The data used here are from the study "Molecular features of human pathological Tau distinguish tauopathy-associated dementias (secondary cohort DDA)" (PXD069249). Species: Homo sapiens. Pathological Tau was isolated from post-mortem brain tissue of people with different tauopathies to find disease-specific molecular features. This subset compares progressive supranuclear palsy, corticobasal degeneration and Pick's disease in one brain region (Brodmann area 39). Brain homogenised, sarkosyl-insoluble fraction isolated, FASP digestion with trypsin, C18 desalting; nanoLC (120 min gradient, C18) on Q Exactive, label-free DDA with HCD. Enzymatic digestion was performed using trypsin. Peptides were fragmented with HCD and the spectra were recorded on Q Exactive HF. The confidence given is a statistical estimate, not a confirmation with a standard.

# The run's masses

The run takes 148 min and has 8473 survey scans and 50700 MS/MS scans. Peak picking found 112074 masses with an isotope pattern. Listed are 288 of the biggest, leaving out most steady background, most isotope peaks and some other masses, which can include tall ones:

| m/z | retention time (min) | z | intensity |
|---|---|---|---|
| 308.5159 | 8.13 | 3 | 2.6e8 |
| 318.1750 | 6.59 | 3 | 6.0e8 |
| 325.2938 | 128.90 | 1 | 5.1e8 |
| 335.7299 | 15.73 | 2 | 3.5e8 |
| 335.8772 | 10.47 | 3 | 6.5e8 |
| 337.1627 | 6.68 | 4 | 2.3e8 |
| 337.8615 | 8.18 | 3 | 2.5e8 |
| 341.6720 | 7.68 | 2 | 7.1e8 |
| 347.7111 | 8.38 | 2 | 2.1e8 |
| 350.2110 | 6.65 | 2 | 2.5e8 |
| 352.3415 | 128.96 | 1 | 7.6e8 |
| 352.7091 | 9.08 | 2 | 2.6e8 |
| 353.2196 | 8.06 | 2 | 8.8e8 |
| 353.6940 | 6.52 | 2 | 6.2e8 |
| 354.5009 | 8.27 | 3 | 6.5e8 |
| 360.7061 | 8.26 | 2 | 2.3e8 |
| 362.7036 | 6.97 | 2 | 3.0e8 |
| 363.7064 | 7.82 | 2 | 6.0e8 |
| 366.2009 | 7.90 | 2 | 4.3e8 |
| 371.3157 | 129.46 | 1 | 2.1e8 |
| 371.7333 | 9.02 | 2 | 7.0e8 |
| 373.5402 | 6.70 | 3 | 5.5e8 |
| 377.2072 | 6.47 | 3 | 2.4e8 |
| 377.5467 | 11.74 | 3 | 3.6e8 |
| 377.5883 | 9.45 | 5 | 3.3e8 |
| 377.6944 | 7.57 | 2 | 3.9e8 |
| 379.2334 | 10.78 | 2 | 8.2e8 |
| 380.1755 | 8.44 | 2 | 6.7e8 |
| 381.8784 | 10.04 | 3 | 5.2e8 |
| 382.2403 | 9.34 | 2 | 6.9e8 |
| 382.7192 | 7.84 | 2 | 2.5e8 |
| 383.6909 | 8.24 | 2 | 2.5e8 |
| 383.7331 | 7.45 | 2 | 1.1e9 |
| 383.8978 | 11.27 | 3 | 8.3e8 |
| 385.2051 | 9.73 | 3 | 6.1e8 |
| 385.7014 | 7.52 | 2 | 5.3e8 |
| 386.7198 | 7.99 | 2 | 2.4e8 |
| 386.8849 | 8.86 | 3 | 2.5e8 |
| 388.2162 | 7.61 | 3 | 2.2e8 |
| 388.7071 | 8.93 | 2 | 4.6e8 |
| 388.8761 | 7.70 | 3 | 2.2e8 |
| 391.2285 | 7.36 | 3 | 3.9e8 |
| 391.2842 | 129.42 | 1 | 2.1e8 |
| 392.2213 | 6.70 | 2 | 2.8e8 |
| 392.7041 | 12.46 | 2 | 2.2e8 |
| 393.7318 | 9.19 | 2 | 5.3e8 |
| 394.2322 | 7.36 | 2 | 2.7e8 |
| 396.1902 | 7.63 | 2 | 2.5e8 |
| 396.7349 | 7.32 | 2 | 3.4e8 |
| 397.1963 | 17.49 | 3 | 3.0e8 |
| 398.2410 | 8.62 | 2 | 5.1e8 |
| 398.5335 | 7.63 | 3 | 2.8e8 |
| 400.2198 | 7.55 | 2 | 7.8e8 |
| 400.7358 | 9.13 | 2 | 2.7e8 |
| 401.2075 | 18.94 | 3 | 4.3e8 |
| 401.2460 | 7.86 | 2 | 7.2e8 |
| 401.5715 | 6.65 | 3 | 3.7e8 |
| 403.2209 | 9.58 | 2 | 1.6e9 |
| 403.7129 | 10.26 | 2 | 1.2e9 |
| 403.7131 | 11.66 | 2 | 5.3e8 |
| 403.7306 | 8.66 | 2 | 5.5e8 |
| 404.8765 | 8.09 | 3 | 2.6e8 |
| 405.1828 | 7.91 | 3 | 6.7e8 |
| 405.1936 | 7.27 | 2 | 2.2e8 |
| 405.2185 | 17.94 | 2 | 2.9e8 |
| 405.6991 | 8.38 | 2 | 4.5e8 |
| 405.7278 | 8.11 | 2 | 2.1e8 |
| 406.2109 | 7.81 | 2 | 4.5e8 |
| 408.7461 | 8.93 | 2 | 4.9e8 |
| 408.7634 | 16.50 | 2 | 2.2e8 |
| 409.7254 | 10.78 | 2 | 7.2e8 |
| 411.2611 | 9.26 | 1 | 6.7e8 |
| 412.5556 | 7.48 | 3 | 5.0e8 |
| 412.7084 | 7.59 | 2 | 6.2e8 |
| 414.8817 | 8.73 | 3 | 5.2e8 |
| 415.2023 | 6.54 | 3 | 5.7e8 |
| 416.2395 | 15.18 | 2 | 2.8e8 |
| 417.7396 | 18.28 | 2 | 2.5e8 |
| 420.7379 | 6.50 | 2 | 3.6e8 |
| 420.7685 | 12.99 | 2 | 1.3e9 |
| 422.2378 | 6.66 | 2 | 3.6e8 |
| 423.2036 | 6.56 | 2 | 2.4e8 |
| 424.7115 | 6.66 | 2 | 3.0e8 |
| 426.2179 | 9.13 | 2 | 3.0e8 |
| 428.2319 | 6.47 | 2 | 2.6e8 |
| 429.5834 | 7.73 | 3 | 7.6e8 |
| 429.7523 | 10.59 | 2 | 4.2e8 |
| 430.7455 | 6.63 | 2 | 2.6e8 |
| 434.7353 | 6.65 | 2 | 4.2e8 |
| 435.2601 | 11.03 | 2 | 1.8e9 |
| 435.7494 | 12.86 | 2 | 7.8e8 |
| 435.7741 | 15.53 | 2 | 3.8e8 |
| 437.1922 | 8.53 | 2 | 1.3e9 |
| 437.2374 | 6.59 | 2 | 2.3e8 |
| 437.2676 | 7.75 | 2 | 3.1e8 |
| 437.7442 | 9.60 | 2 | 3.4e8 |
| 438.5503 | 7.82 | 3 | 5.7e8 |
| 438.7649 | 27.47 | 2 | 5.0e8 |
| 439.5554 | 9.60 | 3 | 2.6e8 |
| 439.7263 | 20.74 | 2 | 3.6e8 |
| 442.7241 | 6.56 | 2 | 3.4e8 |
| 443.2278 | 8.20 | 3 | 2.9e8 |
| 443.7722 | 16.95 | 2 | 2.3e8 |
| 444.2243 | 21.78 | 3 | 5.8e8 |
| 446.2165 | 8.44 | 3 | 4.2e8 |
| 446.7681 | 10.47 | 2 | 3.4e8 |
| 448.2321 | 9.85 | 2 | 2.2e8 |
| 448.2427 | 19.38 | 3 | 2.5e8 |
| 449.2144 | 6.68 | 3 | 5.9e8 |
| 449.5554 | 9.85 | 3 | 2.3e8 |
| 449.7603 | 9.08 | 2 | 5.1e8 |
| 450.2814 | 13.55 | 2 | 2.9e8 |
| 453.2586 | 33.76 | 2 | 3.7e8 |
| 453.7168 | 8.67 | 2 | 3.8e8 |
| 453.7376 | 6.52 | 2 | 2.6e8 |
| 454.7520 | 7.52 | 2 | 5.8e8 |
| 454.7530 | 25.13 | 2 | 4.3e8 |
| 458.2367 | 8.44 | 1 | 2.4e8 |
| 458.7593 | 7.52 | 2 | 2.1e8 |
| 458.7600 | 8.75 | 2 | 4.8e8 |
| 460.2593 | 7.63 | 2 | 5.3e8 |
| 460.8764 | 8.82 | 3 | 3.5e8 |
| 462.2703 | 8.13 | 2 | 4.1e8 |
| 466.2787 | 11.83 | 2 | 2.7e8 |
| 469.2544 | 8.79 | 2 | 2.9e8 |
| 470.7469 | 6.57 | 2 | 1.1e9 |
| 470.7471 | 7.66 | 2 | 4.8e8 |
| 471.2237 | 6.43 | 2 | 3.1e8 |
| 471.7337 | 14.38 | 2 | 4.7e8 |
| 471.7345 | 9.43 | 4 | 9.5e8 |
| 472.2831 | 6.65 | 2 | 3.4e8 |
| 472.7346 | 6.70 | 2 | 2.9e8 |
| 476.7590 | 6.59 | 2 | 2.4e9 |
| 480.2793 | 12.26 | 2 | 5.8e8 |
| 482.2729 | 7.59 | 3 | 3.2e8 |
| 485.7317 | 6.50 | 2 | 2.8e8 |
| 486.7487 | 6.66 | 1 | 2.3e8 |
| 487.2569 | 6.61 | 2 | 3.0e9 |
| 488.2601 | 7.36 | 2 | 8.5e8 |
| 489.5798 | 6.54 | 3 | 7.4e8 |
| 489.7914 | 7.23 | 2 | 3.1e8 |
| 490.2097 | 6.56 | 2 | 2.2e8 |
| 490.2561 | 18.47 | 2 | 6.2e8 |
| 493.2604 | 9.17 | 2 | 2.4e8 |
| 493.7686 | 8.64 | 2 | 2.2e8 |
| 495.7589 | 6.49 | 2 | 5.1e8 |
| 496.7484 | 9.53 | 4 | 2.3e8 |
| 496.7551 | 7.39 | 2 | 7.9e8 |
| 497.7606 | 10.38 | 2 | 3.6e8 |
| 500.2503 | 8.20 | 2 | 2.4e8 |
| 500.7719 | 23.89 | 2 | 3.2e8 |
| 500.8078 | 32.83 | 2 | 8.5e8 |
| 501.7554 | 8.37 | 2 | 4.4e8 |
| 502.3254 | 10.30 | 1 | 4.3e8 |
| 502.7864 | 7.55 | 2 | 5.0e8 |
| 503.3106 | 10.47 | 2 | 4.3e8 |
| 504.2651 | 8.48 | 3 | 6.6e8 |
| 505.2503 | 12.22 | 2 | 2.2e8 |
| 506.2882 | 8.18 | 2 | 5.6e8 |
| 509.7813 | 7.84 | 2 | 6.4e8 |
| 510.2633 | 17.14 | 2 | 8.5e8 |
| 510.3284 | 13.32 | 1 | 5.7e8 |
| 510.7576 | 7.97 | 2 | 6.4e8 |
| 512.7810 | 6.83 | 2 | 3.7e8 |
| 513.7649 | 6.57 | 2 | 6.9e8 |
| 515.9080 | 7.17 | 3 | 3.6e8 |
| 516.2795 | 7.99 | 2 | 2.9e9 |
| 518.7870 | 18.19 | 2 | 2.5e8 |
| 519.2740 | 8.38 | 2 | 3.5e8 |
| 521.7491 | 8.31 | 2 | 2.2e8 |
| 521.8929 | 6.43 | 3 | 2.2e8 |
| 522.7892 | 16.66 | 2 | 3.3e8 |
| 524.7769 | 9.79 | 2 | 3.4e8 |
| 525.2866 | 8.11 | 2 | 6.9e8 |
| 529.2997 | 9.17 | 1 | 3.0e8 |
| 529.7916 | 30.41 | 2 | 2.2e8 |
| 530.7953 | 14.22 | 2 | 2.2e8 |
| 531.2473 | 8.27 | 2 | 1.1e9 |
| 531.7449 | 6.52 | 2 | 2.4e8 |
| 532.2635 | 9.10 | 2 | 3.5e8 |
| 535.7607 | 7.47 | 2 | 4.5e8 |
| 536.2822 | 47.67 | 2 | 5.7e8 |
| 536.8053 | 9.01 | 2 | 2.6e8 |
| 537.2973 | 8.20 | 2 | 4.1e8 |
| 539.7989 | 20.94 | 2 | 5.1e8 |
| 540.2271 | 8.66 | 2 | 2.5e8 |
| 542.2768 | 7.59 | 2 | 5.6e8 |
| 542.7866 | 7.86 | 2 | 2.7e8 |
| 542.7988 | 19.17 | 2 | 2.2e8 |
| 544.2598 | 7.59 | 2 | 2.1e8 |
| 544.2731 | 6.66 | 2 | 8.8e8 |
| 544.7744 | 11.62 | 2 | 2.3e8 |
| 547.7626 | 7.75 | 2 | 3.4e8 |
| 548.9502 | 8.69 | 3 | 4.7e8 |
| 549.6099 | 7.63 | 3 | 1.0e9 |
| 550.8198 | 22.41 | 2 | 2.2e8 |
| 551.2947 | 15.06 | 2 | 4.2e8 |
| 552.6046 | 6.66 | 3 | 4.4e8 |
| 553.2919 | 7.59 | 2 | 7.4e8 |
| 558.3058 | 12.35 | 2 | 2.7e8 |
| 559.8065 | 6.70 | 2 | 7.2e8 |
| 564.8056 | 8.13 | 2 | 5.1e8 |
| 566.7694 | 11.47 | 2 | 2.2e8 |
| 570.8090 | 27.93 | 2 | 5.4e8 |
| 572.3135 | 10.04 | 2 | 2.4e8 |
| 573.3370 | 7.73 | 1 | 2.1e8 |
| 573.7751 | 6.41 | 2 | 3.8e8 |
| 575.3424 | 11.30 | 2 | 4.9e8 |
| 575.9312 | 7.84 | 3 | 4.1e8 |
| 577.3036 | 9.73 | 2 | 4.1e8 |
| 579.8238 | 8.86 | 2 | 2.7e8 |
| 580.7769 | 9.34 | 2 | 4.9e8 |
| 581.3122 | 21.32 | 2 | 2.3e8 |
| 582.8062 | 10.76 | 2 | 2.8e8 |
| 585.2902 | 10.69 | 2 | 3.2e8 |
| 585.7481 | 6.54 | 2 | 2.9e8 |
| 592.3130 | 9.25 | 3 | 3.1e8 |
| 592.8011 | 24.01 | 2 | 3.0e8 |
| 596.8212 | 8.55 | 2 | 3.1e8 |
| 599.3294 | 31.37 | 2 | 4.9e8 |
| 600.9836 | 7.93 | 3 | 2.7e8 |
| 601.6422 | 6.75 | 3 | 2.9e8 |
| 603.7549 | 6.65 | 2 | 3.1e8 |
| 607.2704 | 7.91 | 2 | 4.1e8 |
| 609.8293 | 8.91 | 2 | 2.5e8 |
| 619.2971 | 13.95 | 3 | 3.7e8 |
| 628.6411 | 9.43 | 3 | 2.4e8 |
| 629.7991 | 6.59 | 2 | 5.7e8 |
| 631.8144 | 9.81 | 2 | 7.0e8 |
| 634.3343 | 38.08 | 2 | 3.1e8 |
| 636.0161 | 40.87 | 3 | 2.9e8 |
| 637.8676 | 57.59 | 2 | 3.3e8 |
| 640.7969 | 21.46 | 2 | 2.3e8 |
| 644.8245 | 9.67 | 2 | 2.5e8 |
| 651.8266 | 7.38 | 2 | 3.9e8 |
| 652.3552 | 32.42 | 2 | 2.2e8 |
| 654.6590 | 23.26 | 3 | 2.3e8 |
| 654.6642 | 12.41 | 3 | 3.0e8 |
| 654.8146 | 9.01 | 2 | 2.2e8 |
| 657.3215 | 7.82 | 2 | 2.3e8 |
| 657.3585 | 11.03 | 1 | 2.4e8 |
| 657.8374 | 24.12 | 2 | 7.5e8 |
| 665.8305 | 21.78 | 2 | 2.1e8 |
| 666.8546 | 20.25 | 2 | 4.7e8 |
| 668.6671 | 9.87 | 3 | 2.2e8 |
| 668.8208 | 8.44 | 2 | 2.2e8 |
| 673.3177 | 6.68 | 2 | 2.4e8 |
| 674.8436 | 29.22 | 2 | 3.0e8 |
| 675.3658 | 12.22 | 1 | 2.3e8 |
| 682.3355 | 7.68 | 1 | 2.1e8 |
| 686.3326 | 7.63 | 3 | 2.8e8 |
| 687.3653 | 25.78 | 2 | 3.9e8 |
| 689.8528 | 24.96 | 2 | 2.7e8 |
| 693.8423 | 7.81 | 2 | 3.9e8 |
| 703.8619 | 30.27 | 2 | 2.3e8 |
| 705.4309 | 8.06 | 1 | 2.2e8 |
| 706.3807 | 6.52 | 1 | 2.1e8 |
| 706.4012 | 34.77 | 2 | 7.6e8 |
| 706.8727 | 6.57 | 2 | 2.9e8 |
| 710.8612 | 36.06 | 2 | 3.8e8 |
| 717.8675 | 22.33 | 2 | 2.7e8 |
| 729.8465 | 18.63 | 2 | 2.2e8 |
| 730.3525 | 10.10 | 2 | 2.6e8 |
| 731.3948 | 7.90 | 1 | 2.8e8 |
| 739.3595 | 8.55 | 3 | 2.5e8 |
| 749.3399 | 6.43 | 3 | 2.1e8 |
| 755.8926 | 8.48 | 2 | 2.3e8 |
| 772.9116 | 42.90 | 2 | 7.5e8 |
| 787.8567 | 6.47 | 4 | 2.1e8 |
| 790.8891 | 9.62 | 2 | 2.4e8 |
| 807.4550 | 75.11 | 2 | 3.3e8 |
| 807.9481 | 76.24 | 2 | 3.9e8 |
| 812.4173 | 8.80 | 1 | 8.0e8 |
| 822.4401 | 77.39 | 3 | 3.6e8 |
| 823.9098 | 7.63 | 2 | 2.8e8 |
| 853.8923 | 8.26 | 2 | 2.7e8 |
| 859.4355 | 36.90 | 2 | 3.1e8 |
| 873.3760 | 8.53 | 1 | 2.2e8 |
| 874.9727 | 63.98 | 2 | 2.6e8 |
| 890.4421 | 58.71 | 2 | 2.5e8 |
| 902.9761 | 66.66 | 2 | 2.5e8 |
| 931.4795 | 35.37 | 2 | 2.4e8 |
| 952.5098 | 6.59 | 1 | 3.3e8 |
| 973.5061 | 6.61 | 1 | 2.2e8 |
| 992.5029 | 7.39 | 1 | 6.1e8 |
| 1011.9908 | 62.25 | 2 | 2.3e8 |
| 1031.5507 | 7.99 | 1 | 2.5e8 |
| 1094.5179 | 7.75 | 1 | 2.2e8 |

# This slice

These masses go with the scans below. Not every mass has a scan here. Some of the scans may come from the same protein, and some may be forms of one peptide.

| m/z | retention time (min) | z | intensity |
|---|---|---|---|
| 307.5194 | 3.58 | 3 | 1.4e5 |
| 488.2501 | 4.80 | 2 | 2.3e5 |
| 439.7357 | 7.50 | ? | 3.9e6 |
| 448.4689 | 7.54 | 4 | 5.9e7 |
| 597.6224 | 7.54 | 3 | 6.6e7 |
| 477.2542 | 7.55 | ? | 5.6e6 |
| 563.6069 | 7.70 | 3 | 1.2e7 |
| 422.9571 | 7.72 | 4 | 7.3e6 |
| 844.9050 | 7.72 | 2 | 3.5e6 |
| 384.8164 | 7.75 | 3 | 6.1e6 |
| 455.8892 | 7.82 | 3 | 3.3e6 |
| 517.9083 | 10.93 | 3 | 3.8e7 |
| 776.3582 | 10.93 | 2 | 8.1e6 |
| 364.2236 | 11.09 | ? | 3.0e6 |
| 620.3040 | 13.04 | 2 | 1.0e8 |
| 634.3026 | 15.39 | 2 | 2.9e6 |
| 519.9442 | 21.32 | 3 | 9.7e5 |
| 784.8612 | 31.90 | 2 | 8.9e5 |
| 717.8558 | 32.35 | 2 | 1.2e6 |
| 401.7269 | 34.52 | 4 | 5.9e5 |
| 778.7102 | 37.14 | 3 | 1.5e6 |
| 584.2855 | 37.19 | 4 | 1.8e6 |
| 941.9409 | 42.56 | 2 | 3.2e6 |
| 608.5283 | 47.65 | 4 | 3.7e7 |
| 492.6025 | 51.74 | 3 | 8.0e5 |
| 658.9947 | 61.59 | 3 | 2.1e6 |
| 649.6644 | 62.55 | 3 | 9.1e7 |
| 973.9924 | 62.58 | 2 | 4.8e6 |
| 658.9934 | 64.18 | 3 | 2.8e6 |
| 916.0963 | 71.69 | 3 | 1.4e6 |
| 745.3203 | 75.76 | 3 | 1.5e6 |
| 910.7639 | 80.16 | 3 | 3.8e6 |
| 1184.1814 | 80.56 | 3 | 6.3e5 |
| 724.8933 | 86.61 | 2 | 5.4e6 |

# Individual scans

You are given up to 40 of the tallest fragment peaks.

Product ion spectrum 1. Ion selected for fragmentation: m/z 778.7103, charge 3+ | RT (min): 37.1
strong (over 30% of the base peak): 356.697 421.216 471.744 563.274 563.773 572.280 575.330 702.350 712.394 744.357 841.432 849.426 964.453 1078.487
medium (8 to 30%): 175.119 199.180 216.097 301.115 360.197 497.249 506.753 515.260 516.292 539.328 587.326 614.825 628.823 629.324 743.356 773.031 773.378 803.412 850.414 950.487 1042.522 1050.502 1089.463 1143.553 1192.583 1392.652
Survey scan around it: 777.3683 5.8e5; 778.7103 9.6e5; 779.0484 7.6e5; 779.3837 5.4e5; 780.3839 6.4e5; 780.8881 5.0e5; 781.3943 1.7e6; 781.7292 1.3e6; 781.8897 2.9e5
Best hit: RLTGFHETSNINDFS[+27.9949]AGVANR
How sure: 90%
Source protein: Glutamine synthetase (GLUL, P15104)
Ion assignments: y1 175.119, b6++ 356.697, y3 360.197, b7++ 421.216, b8++ 471.744, b9-NH3++ 506.753, b9++ 515.260, y5 516.292, b10-H2O++ 563.274, b10-NH3++ 563.773, b10++ 572.280, b5 575.330, y6 587.326, b11++ 628.823, b11++ iso1 629.324, y7 702.350, b6 712.394, b13++ 743.356, prec-NH3+++ 773.031, b7 841.432, y8 849.426, y9 964.453, y10 1078.487, b10 1143.553, y13 1392.652

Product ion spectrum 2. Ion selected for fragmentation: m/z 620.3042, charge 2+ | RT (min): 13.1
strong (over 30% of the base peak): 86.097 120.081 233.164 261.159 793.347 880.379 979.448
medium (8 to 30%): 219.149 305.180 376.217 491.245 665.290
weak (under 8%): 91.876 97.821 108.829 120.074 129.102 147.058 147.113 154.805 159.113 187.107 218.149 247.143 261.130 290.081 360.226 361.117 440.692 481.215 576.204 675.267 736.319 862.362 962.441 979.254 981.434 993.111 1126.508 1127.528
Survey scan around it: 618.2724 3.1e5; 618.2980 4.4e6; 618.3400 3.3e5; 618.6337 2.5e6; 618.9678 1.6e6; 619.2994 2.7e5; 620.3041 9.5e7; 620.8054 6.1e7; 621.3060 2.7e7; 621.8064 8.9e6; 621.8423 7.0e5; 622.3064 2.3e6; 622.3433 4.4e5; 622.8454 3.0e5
Best hit: LFVSGAC[+71.0371]DASAK
How sure: 99%
Source protein: Guanine nucleotide-binding protein G(I)/G(S)/G(T) subunit beta-1 (GNB1, P62873)
Ion assignments: imm(L/I) 86.097, imm(F) 120.081, y1-H2O 129.102, y1 147.113, internal VS-CO 159.113, internal VS 187.107, y2 218.149, internal FV-CO 219.149, a2 233.164, internal FV 247.143, b2 261.159, internal C[+71.0371]D 290.081, y3 305.180, b3 360.226, internal AC[+71.0371]D 361.117, y4 376.217, y9++ 440.692, y5 491.245, y6 665.290, y7 736.319, y8 793.347, y9-H2O 862.362, y9 880.379, y10 979.448, y11 1126.508

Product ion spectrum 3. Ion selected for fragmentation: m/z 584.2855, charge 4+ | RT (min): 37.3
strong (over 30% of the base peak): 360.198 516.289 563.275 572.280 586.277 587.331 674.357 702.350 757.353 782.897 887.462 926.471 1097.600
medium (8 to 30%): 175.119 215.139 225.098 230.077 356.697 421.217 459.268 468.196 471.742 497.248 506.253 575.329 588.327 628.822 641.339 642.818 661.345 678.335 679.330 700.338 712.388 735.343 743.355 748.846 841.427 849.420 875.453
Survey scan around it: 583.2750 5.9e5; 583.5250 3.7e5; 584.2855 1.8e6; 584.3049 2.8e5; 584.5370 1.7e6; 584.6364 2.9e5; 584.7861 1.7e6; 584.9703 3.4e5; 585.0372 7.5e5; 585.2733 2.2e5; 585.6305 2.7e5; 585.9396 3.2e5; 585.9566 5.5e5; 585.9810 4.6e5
The same neutral mass as scan 1, at another charge and at about the same time. The peaks in common include scan 1's b11++, b13++, y1, y3, y5, y6, y7 and y8.
Best hit: RLTGFHETSNINDFS[+27.9949]AGVANR
How sure: 75%
Not ruled out: RLTGFHETS[+27.9949]NINDFSAGVANR 10%; another sequence or form 15%
Source protein: Glutamine synthetase (GLUL, P15104)
Ion assignments for the leading candidate: y1 175.119, internal LT 215.139, internal ND 230.077, b6++ 356.697, y3 360.198, b7++ 421.217, y4 459.268, b8++ 471.742, b9-H2O++ 506.253, y5 516.289, b10-H2O++ 563.275, b10++ 572.280, b5 575.329, y6 587.331, b11++ 628.822, y7 702.350, b6 712.388, b13++ 743.355, b7 841.427, y8 849.420

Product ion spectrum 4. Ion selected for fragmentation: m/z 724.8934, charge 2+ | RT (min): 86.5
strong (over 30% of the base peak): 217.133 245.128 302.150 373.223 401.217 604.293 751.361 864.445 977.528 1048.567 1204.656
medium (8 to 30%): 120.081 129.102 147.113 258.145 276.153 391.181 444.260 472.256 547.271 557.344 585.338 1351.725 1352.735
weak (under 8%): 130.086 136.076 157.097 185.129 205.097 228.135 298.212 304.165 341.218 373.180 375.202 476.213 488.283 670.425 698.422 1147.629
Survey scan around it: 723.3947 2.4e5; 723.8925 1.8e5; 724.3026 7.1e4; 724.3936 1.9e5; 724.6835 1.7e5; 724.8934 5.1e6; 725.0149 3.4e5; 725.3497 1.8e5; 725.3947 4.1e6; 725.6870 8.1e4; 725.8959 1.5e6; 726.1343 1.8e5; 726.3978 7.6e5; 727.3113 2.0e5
Best hit: PFGVALLFGGVDEK
How sure: 90%
Ion assignments: imm(F) 120.081, y1-H2O 129.102, y1-NH3 130.086, y1 147.113, internal GV 157.097, internal AL 185.129, internal FG 205.097, a2 217.133, internal GVA 228.135, b2 245.128, y2-H2O 258.145, y2 276.153, internal ALL 298.212, b3 302.150, internal FGV 304.165, internal GVAL 341.218, a4 373.223, internal FGVA 375.202, y3 391.181, b4 401.217, a5 444.260, b5 472.256, y5 547.271, a6 557.344, b6 585.338, y6 604.293, a7 670.425, b7 698.422, y7 751.361, y8 864.445, y9 977.528, y10 1048.567, y11 1147.629, y12 1204.656, y13 1351.725, y13 iso1 1352.735

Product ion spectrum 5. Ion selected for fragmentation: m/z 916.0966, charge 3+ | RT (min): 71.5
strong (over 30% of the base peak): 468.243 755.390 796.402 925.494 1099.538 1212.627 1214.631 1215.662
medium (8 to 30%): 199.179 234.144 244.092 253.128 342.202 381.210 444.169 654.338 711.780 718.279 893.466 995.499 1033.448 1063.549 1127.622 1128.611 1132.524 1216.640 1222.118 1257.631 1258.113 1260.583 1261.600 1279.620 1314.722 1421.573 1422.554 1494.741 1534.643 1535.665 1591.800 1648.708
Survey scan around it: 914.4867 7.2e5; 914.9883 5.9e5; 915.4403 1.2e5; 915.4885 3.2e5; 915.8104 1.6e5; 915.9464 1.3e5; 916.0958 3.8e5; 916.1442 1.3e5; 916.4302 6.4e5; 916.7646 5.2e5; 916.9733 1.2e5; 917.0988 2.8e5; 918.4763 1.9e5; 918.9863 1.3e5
Best hit: ADQELM[+15.9949]TYSHDNIIC[+71.0371]GITSVSFSK
How sure: 90%
Source protein: Guanine nucleotide-binding protein G(I)/G(S)/G(T) subunit beta-1 (GNB1, P62873)
Ion assignments: y2 234.144, internal DQ 244.092, y3 381.210, b4 444.169, y4 468.243, y6 654.338, y7 755.390, y9 925.494, y10 1099.538, y11 1212.627, b13 1534.643

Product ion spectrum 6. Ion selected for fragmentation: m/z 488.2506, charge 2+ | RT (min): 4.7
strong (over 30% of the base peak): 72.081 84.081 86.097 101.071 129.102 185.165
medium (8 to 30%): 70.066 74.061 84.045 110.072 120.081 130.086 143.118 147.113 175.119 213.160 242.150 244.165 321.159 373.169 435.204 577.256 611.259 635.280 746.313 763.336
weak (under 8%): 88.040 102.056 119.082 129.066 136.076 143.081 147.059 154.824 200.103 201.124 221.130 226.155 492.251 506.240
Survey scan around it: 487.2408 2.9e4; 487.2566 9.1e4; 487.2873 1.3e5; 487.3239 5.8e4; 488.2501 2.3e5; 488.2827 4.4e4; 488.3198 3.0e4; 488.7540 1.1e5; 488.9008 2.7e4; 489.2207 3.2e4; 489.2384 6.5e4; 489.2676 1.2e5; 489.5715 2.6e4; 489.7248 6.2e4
Best hit: VLQEANC[+71.0371]K
How sure: 99%
Source protein: Coronin-2B (CORO2B, Q9UQ03)
Ion assignments: imm(V) 72.081, imm(E-H2O) 84.045, imm(K-NH3) 84.081, imm(L/I) 86.097, imm(Q) 101.071, imm(E) 102.056, y1-H2O 129.102, y1-NH3 130.086, y1 147.113, a2 185.165, b2 213.160, internal LQ 242.150, y2 321.159, y6-H2O++ 373.169, y3 435.204, y4 506.240, y5 635.280, y6-NH3 746.313, y6 763.336

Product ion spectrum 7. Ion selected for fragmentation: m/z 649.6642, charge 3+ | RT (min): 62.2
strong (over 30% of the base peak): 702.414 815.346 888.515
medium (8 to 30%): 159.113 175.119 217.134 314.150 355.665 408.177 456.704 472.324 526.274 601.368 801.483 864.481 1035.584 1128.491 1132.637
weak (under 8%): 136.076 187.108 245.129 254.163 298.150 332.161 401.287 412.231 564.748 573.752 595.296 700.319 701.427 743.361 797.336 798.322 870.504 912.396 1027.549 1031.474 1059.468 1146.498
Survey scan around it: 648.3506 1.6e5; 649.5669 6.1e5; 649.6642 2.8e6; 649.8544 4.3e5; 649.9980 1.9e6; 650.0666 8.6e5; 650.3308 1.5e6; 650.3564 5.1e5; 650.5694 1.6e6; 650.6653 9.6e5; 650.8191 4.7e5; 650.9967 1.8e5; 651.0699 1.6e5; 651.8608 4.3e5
Best hit: RPSANC[+71.0371]DPFSVTEALIR
How sure: 99%
Source protein: Glutamine synthetase (GLUL, P15104)
Ion assignments: internal SV-CO 159.113, y1 175.119, internal SV 187.108, internal PF-CO 217.134, internal PF 245.129, b2 254.163, internal PFS-H2O 314.150, internal PFS 332.161, y3 401.287, b7++ 408.177, b4 412.231, b8++ 456.704, y4 472.324, b5 526.274, b10-H2O++ 564.748, b10++ 573.752, y5 601.368, b6 700.319, y6 702.414, b7-H2O 797.336, b7-NH3 798.322, y7 801.483, b7 815.346, y8-H2O 870.504, y8 888.515, b8 912.396, a9 1031.474, y9 1035.584, b9 1059.468, b10-H2O 1128.491, y10 1132.637, b10 1146.498

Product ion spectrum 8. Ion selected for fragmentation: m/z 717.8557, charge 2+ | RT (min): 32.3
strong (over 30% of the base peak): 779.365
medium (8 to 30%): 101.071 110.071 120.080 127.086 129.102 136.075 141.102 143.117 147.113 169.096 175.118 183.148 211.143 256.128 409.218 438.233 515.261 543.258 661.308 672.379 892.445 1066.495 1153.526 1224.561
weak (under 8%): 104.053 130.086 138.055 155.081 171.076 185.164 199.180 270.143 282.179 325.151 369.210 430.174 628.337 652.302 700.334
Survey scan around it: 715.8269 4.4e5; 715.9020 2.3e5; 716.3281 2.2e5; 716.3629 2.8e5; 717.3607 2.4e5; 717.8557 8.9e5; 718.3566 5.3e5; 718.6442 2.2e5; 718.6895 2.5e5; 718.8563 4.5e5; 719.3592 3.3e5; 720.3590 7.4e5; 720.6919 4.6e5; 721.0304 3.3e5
Best hit: LPASC[+71.0371]LPASDSFR
How sure: 99%
Source protein: WD repeat-containing protein 7 (WDR7, Q9Y4E6)
Ion assignments: imm(F) 120.080, internal PA-CO 141.102, internal PA 169.096, y1 175.118, a2 183.148, b2 211.143, internal PAS 256.128, b3 282.179, b4 369.210, y3 409.218, internal PASC[+71.0371] 430.174, a5 515.261, b5 543.258, y12-H2O++ 652.302, y12++ 661.308, y7 779.365, y8 892.445, y9 1066.495, y10 1153.526, y11 1224.561

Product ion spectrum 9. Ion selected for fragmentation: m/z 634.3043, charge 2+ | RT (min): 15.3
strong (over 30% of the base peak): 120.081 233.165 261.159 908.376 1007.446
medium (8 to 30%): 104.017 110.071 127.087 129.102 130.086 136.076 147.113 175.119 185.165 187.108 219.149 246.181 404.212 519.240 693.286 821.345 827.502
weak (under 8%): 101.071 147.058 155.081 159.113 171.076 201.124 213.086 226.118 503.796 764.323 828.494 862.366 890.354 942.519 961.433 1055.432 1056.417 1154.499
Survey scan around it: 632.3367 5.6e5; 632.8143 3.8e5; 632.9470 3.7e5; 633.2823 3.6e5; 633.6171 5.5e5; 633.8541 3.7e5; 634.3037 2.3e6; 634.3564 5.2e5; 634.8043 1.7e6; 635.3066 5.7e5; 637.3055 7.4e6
Relative to scan 2, this peptide measures about 28.00 Da heavier. Shared peaks include scan 2's b2 and y1. Moved by the same mass: scan 2's y4 to 404.212, y5 to 519.240, y6 to 693.286, y7 to 764.323, y8 to 821.345.
Best hit: LFVSGAC[+71.0371]DAS[+27.9949]AK
How sure: 85%
Not ruled out: another sequence or form 15%
Source protein: Guanine nucleotide-binding protein G(I)/G(S)/G(T) subunit beta-1 (GNB1, P62873)
Ion assignments: imm(F) 120.081, y1-H2O 129.102, y1-NH3 130.086, y1 147.113, internal VS-CO 159.113, internal VS 187.108, y2-NH3 201.124, a2 233.165, b2 261.159, y4 404.212, y5 519.240, y6 693.286, y7 764.323, y8 821.345, y9 908.376, y10 1007.446

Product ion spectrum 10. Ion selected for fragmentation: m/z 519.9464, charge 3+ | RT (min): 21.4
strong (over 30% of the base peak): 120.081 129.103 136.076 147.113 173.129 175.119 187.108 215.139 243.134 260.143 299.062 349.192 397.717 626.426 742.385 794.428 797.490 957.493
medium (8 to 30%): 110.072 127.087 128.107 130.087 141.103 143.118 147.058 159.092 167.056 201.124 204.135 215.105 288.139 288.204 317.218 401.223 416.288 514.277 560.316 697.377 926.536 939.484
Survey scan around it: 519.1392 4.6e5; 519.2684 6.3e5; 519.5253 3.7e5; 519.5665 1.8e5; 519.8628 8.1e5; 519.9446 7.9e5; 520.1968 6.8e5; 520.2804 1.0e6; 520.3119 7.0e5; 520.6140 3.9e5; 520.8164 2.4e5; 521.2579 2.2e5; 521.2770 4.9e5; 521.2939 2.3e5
Best hit: VTC[+71.0371]LLYPHQVSAR
How sure: 99%
Source protein: WD repeat-containing protein 7 (WDR7, Q9Y4E6)
Ion assignments: imm(H) 110.072, imm(Y) 136.076, a2 173.129, y1 175.119, b2 201.124, y6++ 349.192, y7++ 397.717, internal C[+71.0371]LL 401.223, y5 560.316, y6 697.377, y7 794.428, y8-H2O 939.484, y8 957.493
Probable second peptide in the scan: LEGNPIVLGK, charge 2, m/z 520.31; its peaks: y1 147.113, y2 204.135, b2 243.134, y3 317.218, y4 416.288, y6 626.426, y8 797.490, y9 926.536

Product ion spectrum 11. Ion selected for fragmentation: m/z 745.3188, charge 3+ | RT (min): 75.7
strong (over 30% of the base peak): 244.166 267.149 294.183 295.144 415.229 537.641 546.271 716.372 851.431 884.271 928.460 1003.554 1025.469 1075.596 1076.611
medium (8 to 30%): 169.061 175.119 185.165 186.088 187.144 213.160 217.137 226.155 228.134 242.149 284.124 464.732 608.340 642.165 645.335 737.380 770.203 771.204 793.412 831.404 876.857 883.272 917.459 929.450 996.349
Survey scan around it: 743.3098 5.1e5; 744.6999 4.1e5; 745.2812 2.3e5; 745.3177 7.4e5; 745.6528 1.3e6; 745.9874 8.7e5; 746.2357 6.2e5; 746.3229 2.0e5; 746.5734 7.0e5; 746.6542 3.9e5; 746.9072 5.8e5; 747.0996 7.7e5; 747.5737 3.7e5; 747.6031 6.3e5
Best hit: GQC[+71.0371]DLELINVC[+71.0371]NENSLFK, carrying an iron(III) ion in place of three protons (+52.911 Da) at an undetermined site
How sure: 90%
Source protein: Clathrin heavy chain 1 (CLTC, Q00610)
Ion assignments: b2-NH3 169.061, b2 186.088, y2 294.183, y5 608.340, y6 737.380, b6 770.203, y7 851.431, b7 883.272, b8 996.349, y8 1025.469

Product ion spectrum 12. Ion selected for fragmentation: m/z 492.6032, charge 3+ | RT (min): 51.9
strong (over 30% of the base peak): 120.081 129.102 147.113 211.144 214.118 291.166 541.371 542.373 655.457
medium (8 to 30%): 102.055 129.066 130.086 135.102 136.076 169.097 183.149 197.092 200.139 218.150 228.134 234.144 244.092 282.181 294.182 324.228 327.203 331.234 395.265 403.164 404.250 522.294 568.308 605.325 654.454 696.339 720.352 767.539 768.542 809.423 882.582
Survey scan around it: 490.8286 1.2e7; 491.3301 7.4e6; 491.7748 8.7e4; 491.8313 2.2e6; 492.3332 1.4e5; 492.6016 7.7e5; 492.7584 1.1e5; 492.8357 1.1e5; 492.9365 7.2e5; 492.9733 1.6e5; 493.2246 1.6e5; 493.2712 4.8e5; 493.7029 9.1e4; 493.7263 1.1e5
Best hit: DPNKLVLC[+71.0371]EVFK
How sure: 99%
Source protein: Glutamine synthetase (GLUL, P15104)
Ion assignments: imm(E) 102.055, imm(F) 120.081, y1-H2O 129.102, y1-NH3 130.086, y1 147.113, y2 294.182, y4 522.294, b5 568.308, y5 696.339, y6 809.423

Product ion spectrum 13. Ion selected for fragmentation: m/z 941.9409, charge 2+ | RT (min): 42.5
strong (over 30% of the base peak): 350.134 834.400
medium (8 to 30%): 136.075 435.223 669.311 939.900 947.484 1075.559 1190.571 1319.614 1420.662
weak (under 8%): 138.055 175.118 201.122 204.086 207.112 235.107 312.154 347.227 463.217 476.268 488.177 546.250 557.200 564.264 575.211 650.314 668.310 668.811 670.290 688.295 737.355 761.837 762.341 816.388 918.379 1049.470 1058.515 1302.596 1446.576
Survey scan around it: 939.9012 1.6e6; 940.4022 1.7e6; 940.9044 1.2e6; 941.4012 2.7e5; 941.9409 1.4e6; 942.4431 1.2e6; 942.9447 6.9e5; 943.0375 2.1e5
Best hit: YADLTEDQLPSC[+71.0371]ESLK
How sure: 99%
Source protein: Phosphoglycerate mutase 1 (PGAM1, P18669)
Ion assignments: imm(Y) 136.075, internal SL 201.122, a2 207.112, b2 235.107, y3 347.227, b3 350.134, a4 435.223, b4 463.217, y4 476.268, internal PSC[+71.0371]E 488.177, b5-H2O 546.250, b5 564.264, internal PSC[+71.0371]ES 575.211, y5 650.314, internal PSC[+71.0371]ESL 688.295, y6 737.355, y7-H2O 816.388, y7 834.400, b8-H2O 918.379, y8 947.484, b9 1049.470, y9-NH3 1058.515, y10 1190.571, y11-NH3 1302.596, y11 1319.614, y12 1420.662

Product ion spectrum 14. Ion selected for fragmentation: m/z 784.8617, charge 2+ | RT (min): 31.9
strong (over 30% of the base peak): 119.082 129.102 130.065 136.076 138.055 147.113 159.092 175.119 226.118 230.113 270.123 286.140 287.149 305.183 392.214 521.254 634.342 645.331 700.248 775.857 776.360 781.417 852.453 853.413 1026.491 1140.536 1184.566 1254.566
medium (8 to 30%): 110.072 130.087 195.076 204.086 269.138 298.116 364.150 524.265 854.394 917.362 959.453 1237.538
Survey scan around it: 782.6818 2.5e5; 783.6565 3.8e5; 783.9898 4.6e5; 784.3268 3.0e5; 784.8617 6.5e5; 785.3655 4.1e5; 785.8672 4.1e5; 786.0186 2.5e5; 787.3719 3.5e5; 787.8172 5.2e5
Best hit: QWNNC[+71.0371]AFLESSAK
How sure: 99%
Source protein: Ras-related protein Rap-1b (RAP1B, P61224) (or a close relative)
Ion assignments: y1-H2O 129.102, y1-NH3 130.087, y1 147.113, imm(W) 159.092, a2 287.149, b2-NH3 298.116, y3 305.183, y4 392.214, y5 521.254, y6 634.342, b5-NH3 700.248, prec-H2O++ 775.857, prec-NH3++ 776.360, y7 781.417, y8 852.453, b7-H2O 917.362, y9 1026.491, y10 1140.536, y11-NH3 1237.538, y11 1254.566

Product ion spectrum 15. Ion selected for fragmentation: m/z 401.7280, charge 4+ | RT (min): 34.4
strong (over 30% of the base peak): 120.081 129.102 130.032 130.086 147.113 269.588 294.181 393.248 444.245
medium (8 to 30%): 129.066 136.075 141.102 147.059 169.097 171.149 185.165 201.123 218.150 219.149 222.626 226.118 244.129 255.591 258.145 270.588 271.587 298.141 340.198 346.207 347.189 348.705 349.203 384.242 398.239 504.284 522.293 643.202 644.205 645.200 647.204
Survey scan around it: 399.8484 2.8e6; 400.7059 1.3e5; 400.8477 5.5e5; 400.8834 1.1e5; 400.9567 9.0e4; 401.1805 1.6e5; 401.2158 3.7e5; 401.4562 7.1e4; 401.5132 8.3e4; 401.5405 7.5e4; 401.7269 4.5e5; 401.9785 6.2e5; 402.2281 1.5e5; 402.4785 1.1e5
Relative to scan 12, the neutral mass is about 128.10 Da heavier. Shared peaks include scan 12's y1, y2 and y4.
Best hit: KDPNKLVLC[+71.0371]EVFK
How sure: 99%
Source protein: Glutamine synthetase (GLUL, P15104)
Ion assignments: imm(F) 120.081, y1-H2O 129.102, y1-NH3 130.086, y1 147.113, b2-H2O 226.118, b2 244.129, y2 294.181, internal PNK 340.198, b6++ 348.705, y3 393.248, b7++ 398.239, y4-H2O 504.284, y4 522.293

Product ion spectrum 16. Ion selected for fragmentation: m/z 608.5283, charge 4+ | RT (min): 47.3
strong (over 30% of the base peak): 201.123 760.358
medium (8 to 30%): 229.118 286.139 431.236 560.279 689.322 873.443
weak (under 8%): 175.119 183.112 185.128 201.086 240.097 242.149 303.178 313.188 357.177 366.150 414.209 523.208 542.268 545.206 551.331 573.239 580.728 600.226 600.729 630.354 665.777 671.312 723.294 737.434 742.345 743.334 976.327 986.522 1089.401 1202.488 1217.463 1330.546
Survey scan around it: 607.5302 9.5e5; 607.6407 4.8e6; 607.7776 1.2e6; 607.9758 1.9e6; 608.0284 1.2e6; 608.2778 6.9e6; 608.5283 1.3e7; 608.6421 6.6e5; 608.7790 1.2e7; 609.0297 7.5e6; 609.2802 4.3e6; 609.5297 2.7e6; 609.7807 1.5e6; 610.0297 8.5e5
Best hit: unknown

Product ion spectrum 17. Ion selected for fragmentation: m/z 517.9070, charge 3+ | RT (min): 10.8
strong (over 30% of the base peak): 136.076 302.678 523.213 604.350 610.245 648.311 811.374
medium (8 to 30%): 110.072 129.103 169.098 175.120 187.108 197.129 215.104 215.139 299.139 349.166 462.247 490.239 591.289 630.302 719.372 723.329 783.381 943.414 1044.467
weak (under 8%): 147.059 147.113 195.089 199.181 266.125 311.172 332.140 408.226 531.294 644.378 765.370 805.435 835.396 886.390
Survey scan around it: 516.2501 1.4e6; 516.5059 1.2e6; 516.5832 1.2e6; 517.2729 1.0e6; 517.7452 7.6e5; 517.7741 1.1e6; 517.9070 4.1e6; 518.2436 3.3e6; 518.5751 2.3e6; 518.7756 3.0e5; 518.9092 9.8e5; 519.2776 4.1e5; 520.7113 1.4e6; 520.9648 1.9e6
Best hit: ELAGHTGYLSC[+71.0371]C[+71.0371]R
How sure: 99%
Source protein: Guanine nucleotide-binding protein G(I)/G(S)/G(T) subunit beta-1 (GNB1, P62873)
Ion assignments: imm(H) 110.072, imm(Y) 136.076, y1 175.120, internal GH 195.089, a2 215.139, internal AGH 266.125, y2-NH3 332.140, y2 349.166, b5-H2O 490.239, y3 523.213, b6-H2O 591.289, y4 610.245, b7-H2O 648.311, y5 723.329, b8-H2O 811.374, y6 886.390, y7 943.414, y8 1044.467

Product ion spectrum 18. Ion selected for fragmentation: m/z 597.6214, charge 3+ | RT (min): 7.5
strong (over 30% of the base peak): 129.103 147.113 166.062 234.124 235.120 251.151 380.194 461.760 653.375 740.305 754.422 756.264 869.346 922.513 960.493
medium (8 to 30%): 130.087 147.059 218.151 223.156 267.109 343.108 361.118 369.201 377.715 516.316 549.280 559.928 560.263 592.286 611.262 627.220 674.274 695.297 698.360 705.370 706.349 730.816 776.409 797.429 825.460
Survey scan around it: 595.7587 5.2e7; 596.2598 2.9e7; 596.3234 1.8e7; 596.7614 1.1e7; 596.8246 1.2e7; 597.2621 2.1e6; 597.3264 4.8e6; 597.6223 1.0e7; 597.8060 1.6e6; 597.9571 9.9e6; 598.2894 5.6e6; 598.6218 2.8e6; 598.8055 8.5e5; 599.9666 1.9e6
Best hit: IHEGC[+71.0371]EEPATHNALAK
How sure: 99%
Source protein: Clathrin heavy chain 1 (CLTC, Q00610)
Ion assignments: y1-H2O 129.103, y1-NH3 130.087, y1 147.113, y2 218.151, a2 223.156, b2 251.151, internal HE 267.109, internal EGC[+71.0371]-H2O 343.108, internal EGC[+71.0371] 361.118, y7-NH3++ 369.201, y7++ 377.715, b3 380.194, y9++ 461.760, y5 516.316, y15+++ 559.928, y15+++ iso1 560.263, internal PATHNA 592.286, b5 611.262, y6 653.375, b12++ 695.297, b13++ 730.816, b6 740.305, y7 754.422, y8 825.460, b7 869.346, y9 922.513

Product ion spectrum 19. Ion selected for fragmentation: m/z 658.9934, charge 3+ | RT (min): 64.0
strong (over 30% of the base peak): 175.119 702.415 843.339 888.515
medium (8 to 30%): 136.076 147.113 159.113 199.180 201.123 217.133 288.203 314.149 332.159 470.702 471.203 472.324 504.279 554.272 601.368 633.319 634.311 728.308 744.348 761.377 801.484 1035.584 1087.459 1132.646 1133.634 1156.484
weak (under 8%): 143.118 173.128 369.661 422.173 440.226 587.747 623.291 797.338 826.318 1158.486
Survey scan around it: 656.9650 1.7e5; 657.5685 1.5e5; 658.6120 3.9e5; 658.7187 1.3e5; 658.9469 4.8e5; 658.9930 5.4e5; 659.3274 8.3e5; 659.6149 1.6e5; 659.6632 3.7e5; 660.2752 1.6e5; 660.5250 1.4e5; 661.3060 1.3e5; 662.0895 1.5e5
Against scan 7, this peptide measures about 27.99 Da heavier. Recurring here: scan 7's y1, y4, y5, y6, y7, y8, y9 and y10. Moved by the same mass, divided by the ion's charge: scan 7's b4 to 440.226, b5 to 554.272, b6 to 728.308, b7 to 843.339, b7++ to 422.173.
Best hit: RPS[+27.9949]ANC[+71.0371]DPFSVTEALIR
How sure: 75%
Not ruled out: [+27.9949]-RPSANC[+71.0371]DPFSVTEALIR 5%; another sequence or form 20%
Source protein: Glutamine synthetase (GLUL, P15104)
Ion assignments for the leading candidate: internal VT-CO 173.128, y1 175.119, internal VT 201.123, y2 288.203, internal PFS-H2O 314.149, internal PFS 332.159, b7++ 422.173, b4 440.226, b8++ 470.702, b8++ iso1 471.203, y4 472.324, b5 554.272, b10++ 587.747, y5 601.368, y6 702.415, b6 728.308, y7 801.484, b7-NH3 826.318, b7 843.339, y8 888.515, y9 1035.584, b9 1087.459, y10 1132.646, b10-H2O 1156.484

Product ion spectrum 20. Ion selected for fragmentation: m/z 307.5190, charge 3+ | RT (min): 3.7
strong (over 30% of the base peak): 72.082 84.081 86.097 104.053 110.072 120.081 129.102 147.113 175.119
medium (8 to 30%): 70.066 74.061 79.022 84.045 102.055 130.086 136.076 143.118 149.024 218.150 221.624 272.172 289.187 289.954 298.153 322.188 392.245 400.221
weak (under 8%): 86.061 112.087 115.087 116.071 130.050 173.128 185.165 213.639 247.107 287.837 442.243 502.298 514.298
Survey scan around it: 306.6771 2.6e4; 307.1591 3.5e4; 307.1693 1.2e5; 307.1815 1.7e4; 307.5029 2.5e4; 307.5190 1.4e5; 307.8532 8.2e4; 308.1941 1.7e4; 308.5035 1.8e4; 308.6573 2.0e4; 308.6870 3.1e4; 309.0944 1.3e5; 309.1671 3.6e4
Best hit: HLRPLER
How sure: 95%
Source protein: E3 ubiquitin-protein ligase TRIM47 (TRIM47, Q96LD4)
Ion assignments: imm(P) 70.066, imm(E-H2O) 84.045, imm(L/I) 86.097, imm(E) 102.055, imm(H) 110.072, imm(R-NH3) 112.087, y1 175.119, y6++ 392.245, y3-NH3 400.221, y4 514.298

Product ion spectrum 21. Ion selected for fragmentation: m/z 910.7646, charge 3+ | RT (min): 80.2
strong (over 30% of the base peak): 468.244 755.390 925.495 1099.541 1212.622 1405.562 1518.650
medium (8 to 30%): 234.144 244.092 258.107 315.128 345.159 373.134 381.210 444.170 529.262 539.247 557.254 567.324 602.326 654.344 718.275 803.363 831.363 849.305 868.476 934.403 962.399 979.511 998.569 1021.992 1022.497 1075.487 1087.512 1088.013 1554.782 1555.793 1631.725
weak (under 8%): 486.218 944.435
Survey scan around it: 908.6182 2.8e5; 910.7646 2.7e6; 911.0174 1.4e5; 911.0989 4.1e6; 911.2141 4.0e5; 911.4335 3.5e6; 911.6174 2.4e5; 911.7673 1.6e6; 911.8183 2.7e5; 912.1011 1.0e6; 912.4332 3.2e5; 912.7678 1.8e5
Compared with scan 5, this peptide measures about 16.00 Da lighter. The peaks in common include scan 5's y2, y3, y4, y6, y7, y9, y10 and y11. Moved by the same mass: scan 5's b13 to 1518.650.
Best hit: ADQELMTYSHDNIIC[+71.0371]GITSVSFSK
How sure: 99%
Source protein: Guanine nucleotide-binding protein G(I)/G(S)/G(T) subunit beta-1 (GNB1, P62873)
Ion assignments: y2 234.144, internal DQ 244.092, internal QE 258.107, b3 315.128, internal IC[+71.0371]G 345.159, internal DQE 373.134, y3 381.210, b4 444.170, y4 468.244, internal DQEL 486.218, a5 529.262, b5-H2O 539.247, b5 557.254, y6 654.344, y7 755.390, y8 868.476, y9 925.495, y18++ 1021.992, y18++ iso1 1022.497, y19++ 1087.512, y19++ iso1 1088.013, y10 1099.541, y11 1212.622, b12 1405.562, b13 1518.650, y14 1554.782, y14 iso1 1555.793, b14 1631.725

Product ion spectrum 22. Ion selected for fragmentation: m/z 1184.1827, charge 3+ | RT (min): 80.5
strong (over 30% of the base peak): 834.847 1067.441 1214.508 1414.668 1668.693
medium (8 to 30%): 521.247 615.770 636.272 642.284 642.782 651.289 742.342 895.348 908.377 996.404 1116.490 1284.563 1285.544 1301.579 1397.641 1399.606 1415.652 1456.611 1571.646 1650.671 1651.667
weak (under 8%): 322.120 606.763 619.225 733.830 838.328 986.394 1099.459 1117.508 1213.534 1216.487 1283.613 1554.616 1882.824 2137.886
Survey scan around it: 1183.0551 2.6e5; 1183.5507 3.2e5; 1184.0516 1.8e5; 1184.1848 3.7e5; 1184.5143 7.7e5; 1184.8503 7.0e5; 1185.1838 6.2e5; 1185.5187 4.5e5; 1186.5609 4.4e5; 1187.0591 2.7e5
Best hit: QTFTGHESDINAIC[+71.0371]FFPN[+0.9840]GNAFATGSDDATC[+71.0371]R
How sure: 98%
Source protein: Guanine nucleotide-binding protein G(I)/G(S)/G(T) subunit beta-1 (GNB1, P62873)
Ion assignments: internal C[+71.0371]F 322.120, y4 521.247, b11-H2O++ 606.763, b11++ 615.770, y5 636.272, b12-H2O++ 642.284, b12-NH3++ 642.782, b12++ 651.289, y16++ 834.847, y7 838.328, y8 895.348, y17++ 908.377, b9-NH3 986.394, y9 996.404, y10 1067.441, b10-NH3 1099.459, b10 1116.490, b11-NH3 1213.534, y11 1214.508, b12-NH3 1284.563, y12 1285.544, b12 1301.579, b13-NH3 1397.641, y13 1399.606, b13 1414.668, y14 1456.611, y15-NH3 1554.616, y15 1571.646, y16-H2O 1650.671, y16-NH3 1651.667, y16 1668.693, b16 1882.824

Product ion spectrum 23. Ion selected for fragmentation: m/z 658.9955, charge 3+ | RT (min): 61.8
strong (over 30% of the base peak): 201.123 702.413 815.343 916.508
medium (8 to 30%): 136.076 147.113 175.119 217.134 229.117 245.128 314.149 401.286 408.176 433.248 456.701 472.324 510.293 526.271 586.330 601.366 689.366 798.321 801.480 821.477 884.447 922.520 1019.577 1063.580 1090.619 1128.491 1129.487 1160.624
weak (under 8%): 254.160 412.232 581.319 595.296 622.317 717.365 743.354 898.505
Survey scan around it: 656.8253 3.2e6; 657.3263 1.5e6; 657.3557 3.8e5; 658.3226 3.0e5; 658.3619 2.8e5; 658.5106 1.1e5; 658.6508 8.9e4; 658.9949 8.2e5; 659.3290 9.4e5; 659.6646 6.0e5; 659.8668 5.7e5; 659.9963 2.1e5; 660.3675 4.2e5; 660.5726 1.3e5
Compared with scan 7, this peptide measures about 27.99 Da heavier. Recurring here: that scan's b7++, b8++, y1, y3, y4, y5, y6 and y7. Shifted by that mass: that scan's y8 to 916.508, y9 to 1063.580, y10 to 1160.624.
Best hit: RPSANC[+71.0371]DPFS[+27.9949]VTEALIR
How sure: 90%
Source protein: Glutamine synthetase (GLUL, P15104)
Ion assignments: y1 175.119, internal VT 201.123, internal PF-CO 217.134, internal PF 245.128, b2 254.160, y3 401.286, b7++ 408.176, b4 412.232, b8++ 456.701, y4 472.324, b5 526.271, y5 601.366, y6 702.413, b7-NH3 798.321, y7 801.480, b7 815.343, y8-H2O 898.505, y8 916.508, y9 1063.580, y10 1160.624

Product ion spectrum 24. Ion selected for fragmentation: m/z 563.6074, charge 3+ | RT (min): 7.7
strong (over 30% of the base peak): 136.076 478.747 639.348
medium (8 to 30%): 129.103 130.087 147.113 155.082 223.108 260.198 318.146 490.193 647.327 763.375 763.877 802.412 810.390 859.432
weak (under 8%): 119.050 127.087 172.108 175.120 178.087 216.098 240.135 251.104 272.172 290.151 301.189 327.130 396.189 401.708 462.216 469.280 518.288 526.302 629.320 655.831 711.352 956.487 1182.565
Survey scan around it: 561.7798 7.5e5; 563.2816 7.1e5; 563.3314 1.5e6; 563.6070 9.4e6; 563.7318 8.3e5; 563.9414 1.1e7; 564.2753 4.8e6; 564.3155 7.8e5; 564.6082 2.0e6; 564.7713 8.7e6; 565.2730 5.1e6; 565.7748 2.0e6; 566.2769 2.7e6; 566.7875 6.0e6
Best hit: YSQKEDKYEEEIK
How sure: 99%
Source protein: Tropomyosin alpha-3 chain (TPM3, P06753)
Ion assignments: y1-H2O 129.103, y1-NH3 130.087, imm(Y) 136.076, y1 147.113, a2 223.108, b2 251.104, y2 260.198, y4 518.288, y5-H2O 629.320, y5 647.327, y10++ 655.831, y11-NH3++ 711.352, y12++ 763.375, y12++ iso1 763.877, y6 810.390, y9 1182.565

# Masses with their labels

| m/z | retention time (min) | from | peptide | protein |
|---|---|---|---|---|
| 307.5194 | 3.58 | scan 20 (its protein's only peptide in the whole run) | HLRPLER | TRIM47 (rests on one peptide) |
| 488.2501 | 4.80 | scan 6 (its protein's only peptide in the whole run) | VLQEANC[+71.0371]K | CORO2B (rests on one peptide) |
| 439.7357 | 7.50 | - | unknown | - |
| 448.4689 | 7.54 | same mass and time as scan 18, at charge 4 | IHEGC[+71.0371]EEPATHNALAK | CLTC |
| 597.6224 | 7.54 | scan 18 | IHEGC[+71.0371]EEPATHNALAK | CLTC |
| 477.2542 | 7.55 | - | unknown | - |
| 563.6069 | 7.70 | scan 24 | YSQKEDKYEEEIK | TPM3 |
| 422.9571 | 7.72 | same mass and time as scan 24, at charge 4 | YSQKEDKYEEEIK | TPM3 |
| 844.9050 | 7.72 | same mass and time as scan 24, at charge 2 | YSQKEDKYEEEIK | TPM3 |
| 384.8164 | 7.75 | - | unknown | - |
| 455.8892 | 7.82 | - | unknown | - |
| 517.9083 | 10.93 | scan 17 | ELAGHTGYLSC[+71.0371]C[+71.0371]R | GNB1 |
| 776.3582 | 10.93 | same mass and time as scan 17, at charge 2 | ELAGHTGYLSC[+71.0371]C[+71.0371]R | GNB1 |
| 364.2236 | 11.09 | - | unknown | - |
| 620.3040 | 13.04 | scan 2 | LFVSGAC[+71.0371]DASAK | GNB1 |
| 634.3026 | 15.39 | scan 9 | LFVSGAC[+71.0371]DAS[+27.9949]AK | GNB1 |
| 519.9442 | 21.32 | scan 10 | VTC[+71.0371]LLYPHQVSAR | WDR7 |
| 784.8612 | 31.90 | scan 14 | QWNNC[+71.0371]AFLESSAK | RAP1B (or a close relative) |
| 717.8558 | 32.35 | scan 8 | LPASC[+71.0371]LPASDSFR | WDR7 |
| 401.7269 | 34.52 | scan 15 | KDPNKLVLC[+71.0371]EVFK | GLUL |
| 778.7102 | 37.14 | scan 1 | RLTGFHETSNINDFS[+27.9949]AGVANR | GLUL |
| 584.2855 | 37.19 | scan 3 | RLTGFHETSNINDFS[+27.9949]AGVANR (site uncertain) | GLUL |
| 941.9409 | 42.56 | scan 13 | YADLTEDQLPSC[+71.0371]ESLK | PGAM1 |
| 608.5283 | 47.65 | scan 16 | unknown | - |
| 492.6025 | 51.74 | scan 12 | DPNKLVLC[+71.0371]EVFK | GLUL |
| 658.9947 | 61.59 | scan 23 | RPSANC[+71.0371]DPFS[+27.9949]VTEALIR | GLUL |
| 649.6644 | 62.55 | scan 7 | RPSANC[+71.0371]DPFSVTEALIR | GLUL |
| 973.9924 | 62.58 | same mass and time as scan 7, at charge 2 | RPSANC[+71.0371]DPFSVTEALIR | GLUL |
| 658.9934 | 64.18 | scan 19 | RPS[+27.9949]ANC[+71.0371]DPFSVTEALIR (site uncertain) | GLUL |
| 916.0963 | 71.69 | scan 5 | ADQELM[+15.9949]TYSHDNIIC[+71.0371]GITSVSFSK | GNB1 |
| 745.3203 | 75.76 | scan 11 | GQC[+71.0371]DLELINVC[+71.0371]NENSLFK with an iron(III) ion in place of three protons (+52.911 Da); the site is not settled | CLTC |
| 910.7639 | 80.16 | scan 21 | ADQELMTYSHDNIIC[+71.0371]GITSVSFSK | GNB1 |
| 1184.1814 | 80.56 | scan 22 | QTFTGHESDINAIC[+71.0371]FFPN[+0.9840]GNAFATGSDDATC[+71.0371]R | GNB1 |
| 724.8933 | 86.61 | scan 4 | PFGVALLFGGVDEK | - |

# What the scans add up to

- Scans 1, 3, 7, 12, 15, 19 and 23: 4 peptides of Glutamine synthetase (GLUL, P15104). These scans cover residues 91-103, 299-319 and 341-357 of its 373 residues.
- Scans 2, 5, 9, 17, 21 and 22: 4 peptides of Guanine nucleotide-binding protein G(I)/G(S)/G(T) subunit beta-1 (GNB1, P62873). These scans cover residues 138-150, 198-209, 220-251 and 257-280 of its 340 residues.
- Scans 8 and 10: 2 peptides of WD repeat-containing protein 7 (WDR7, Q9Y4E6). These scans cover residues 285-297 and 467-479 of its 1490 residues.
- Scans 11 and 18: 2 peptides of Clathrin heavy chain 1 (CLTC, Q00610). These scans cover residues 866-881 and 924-941 of its 1675 residues.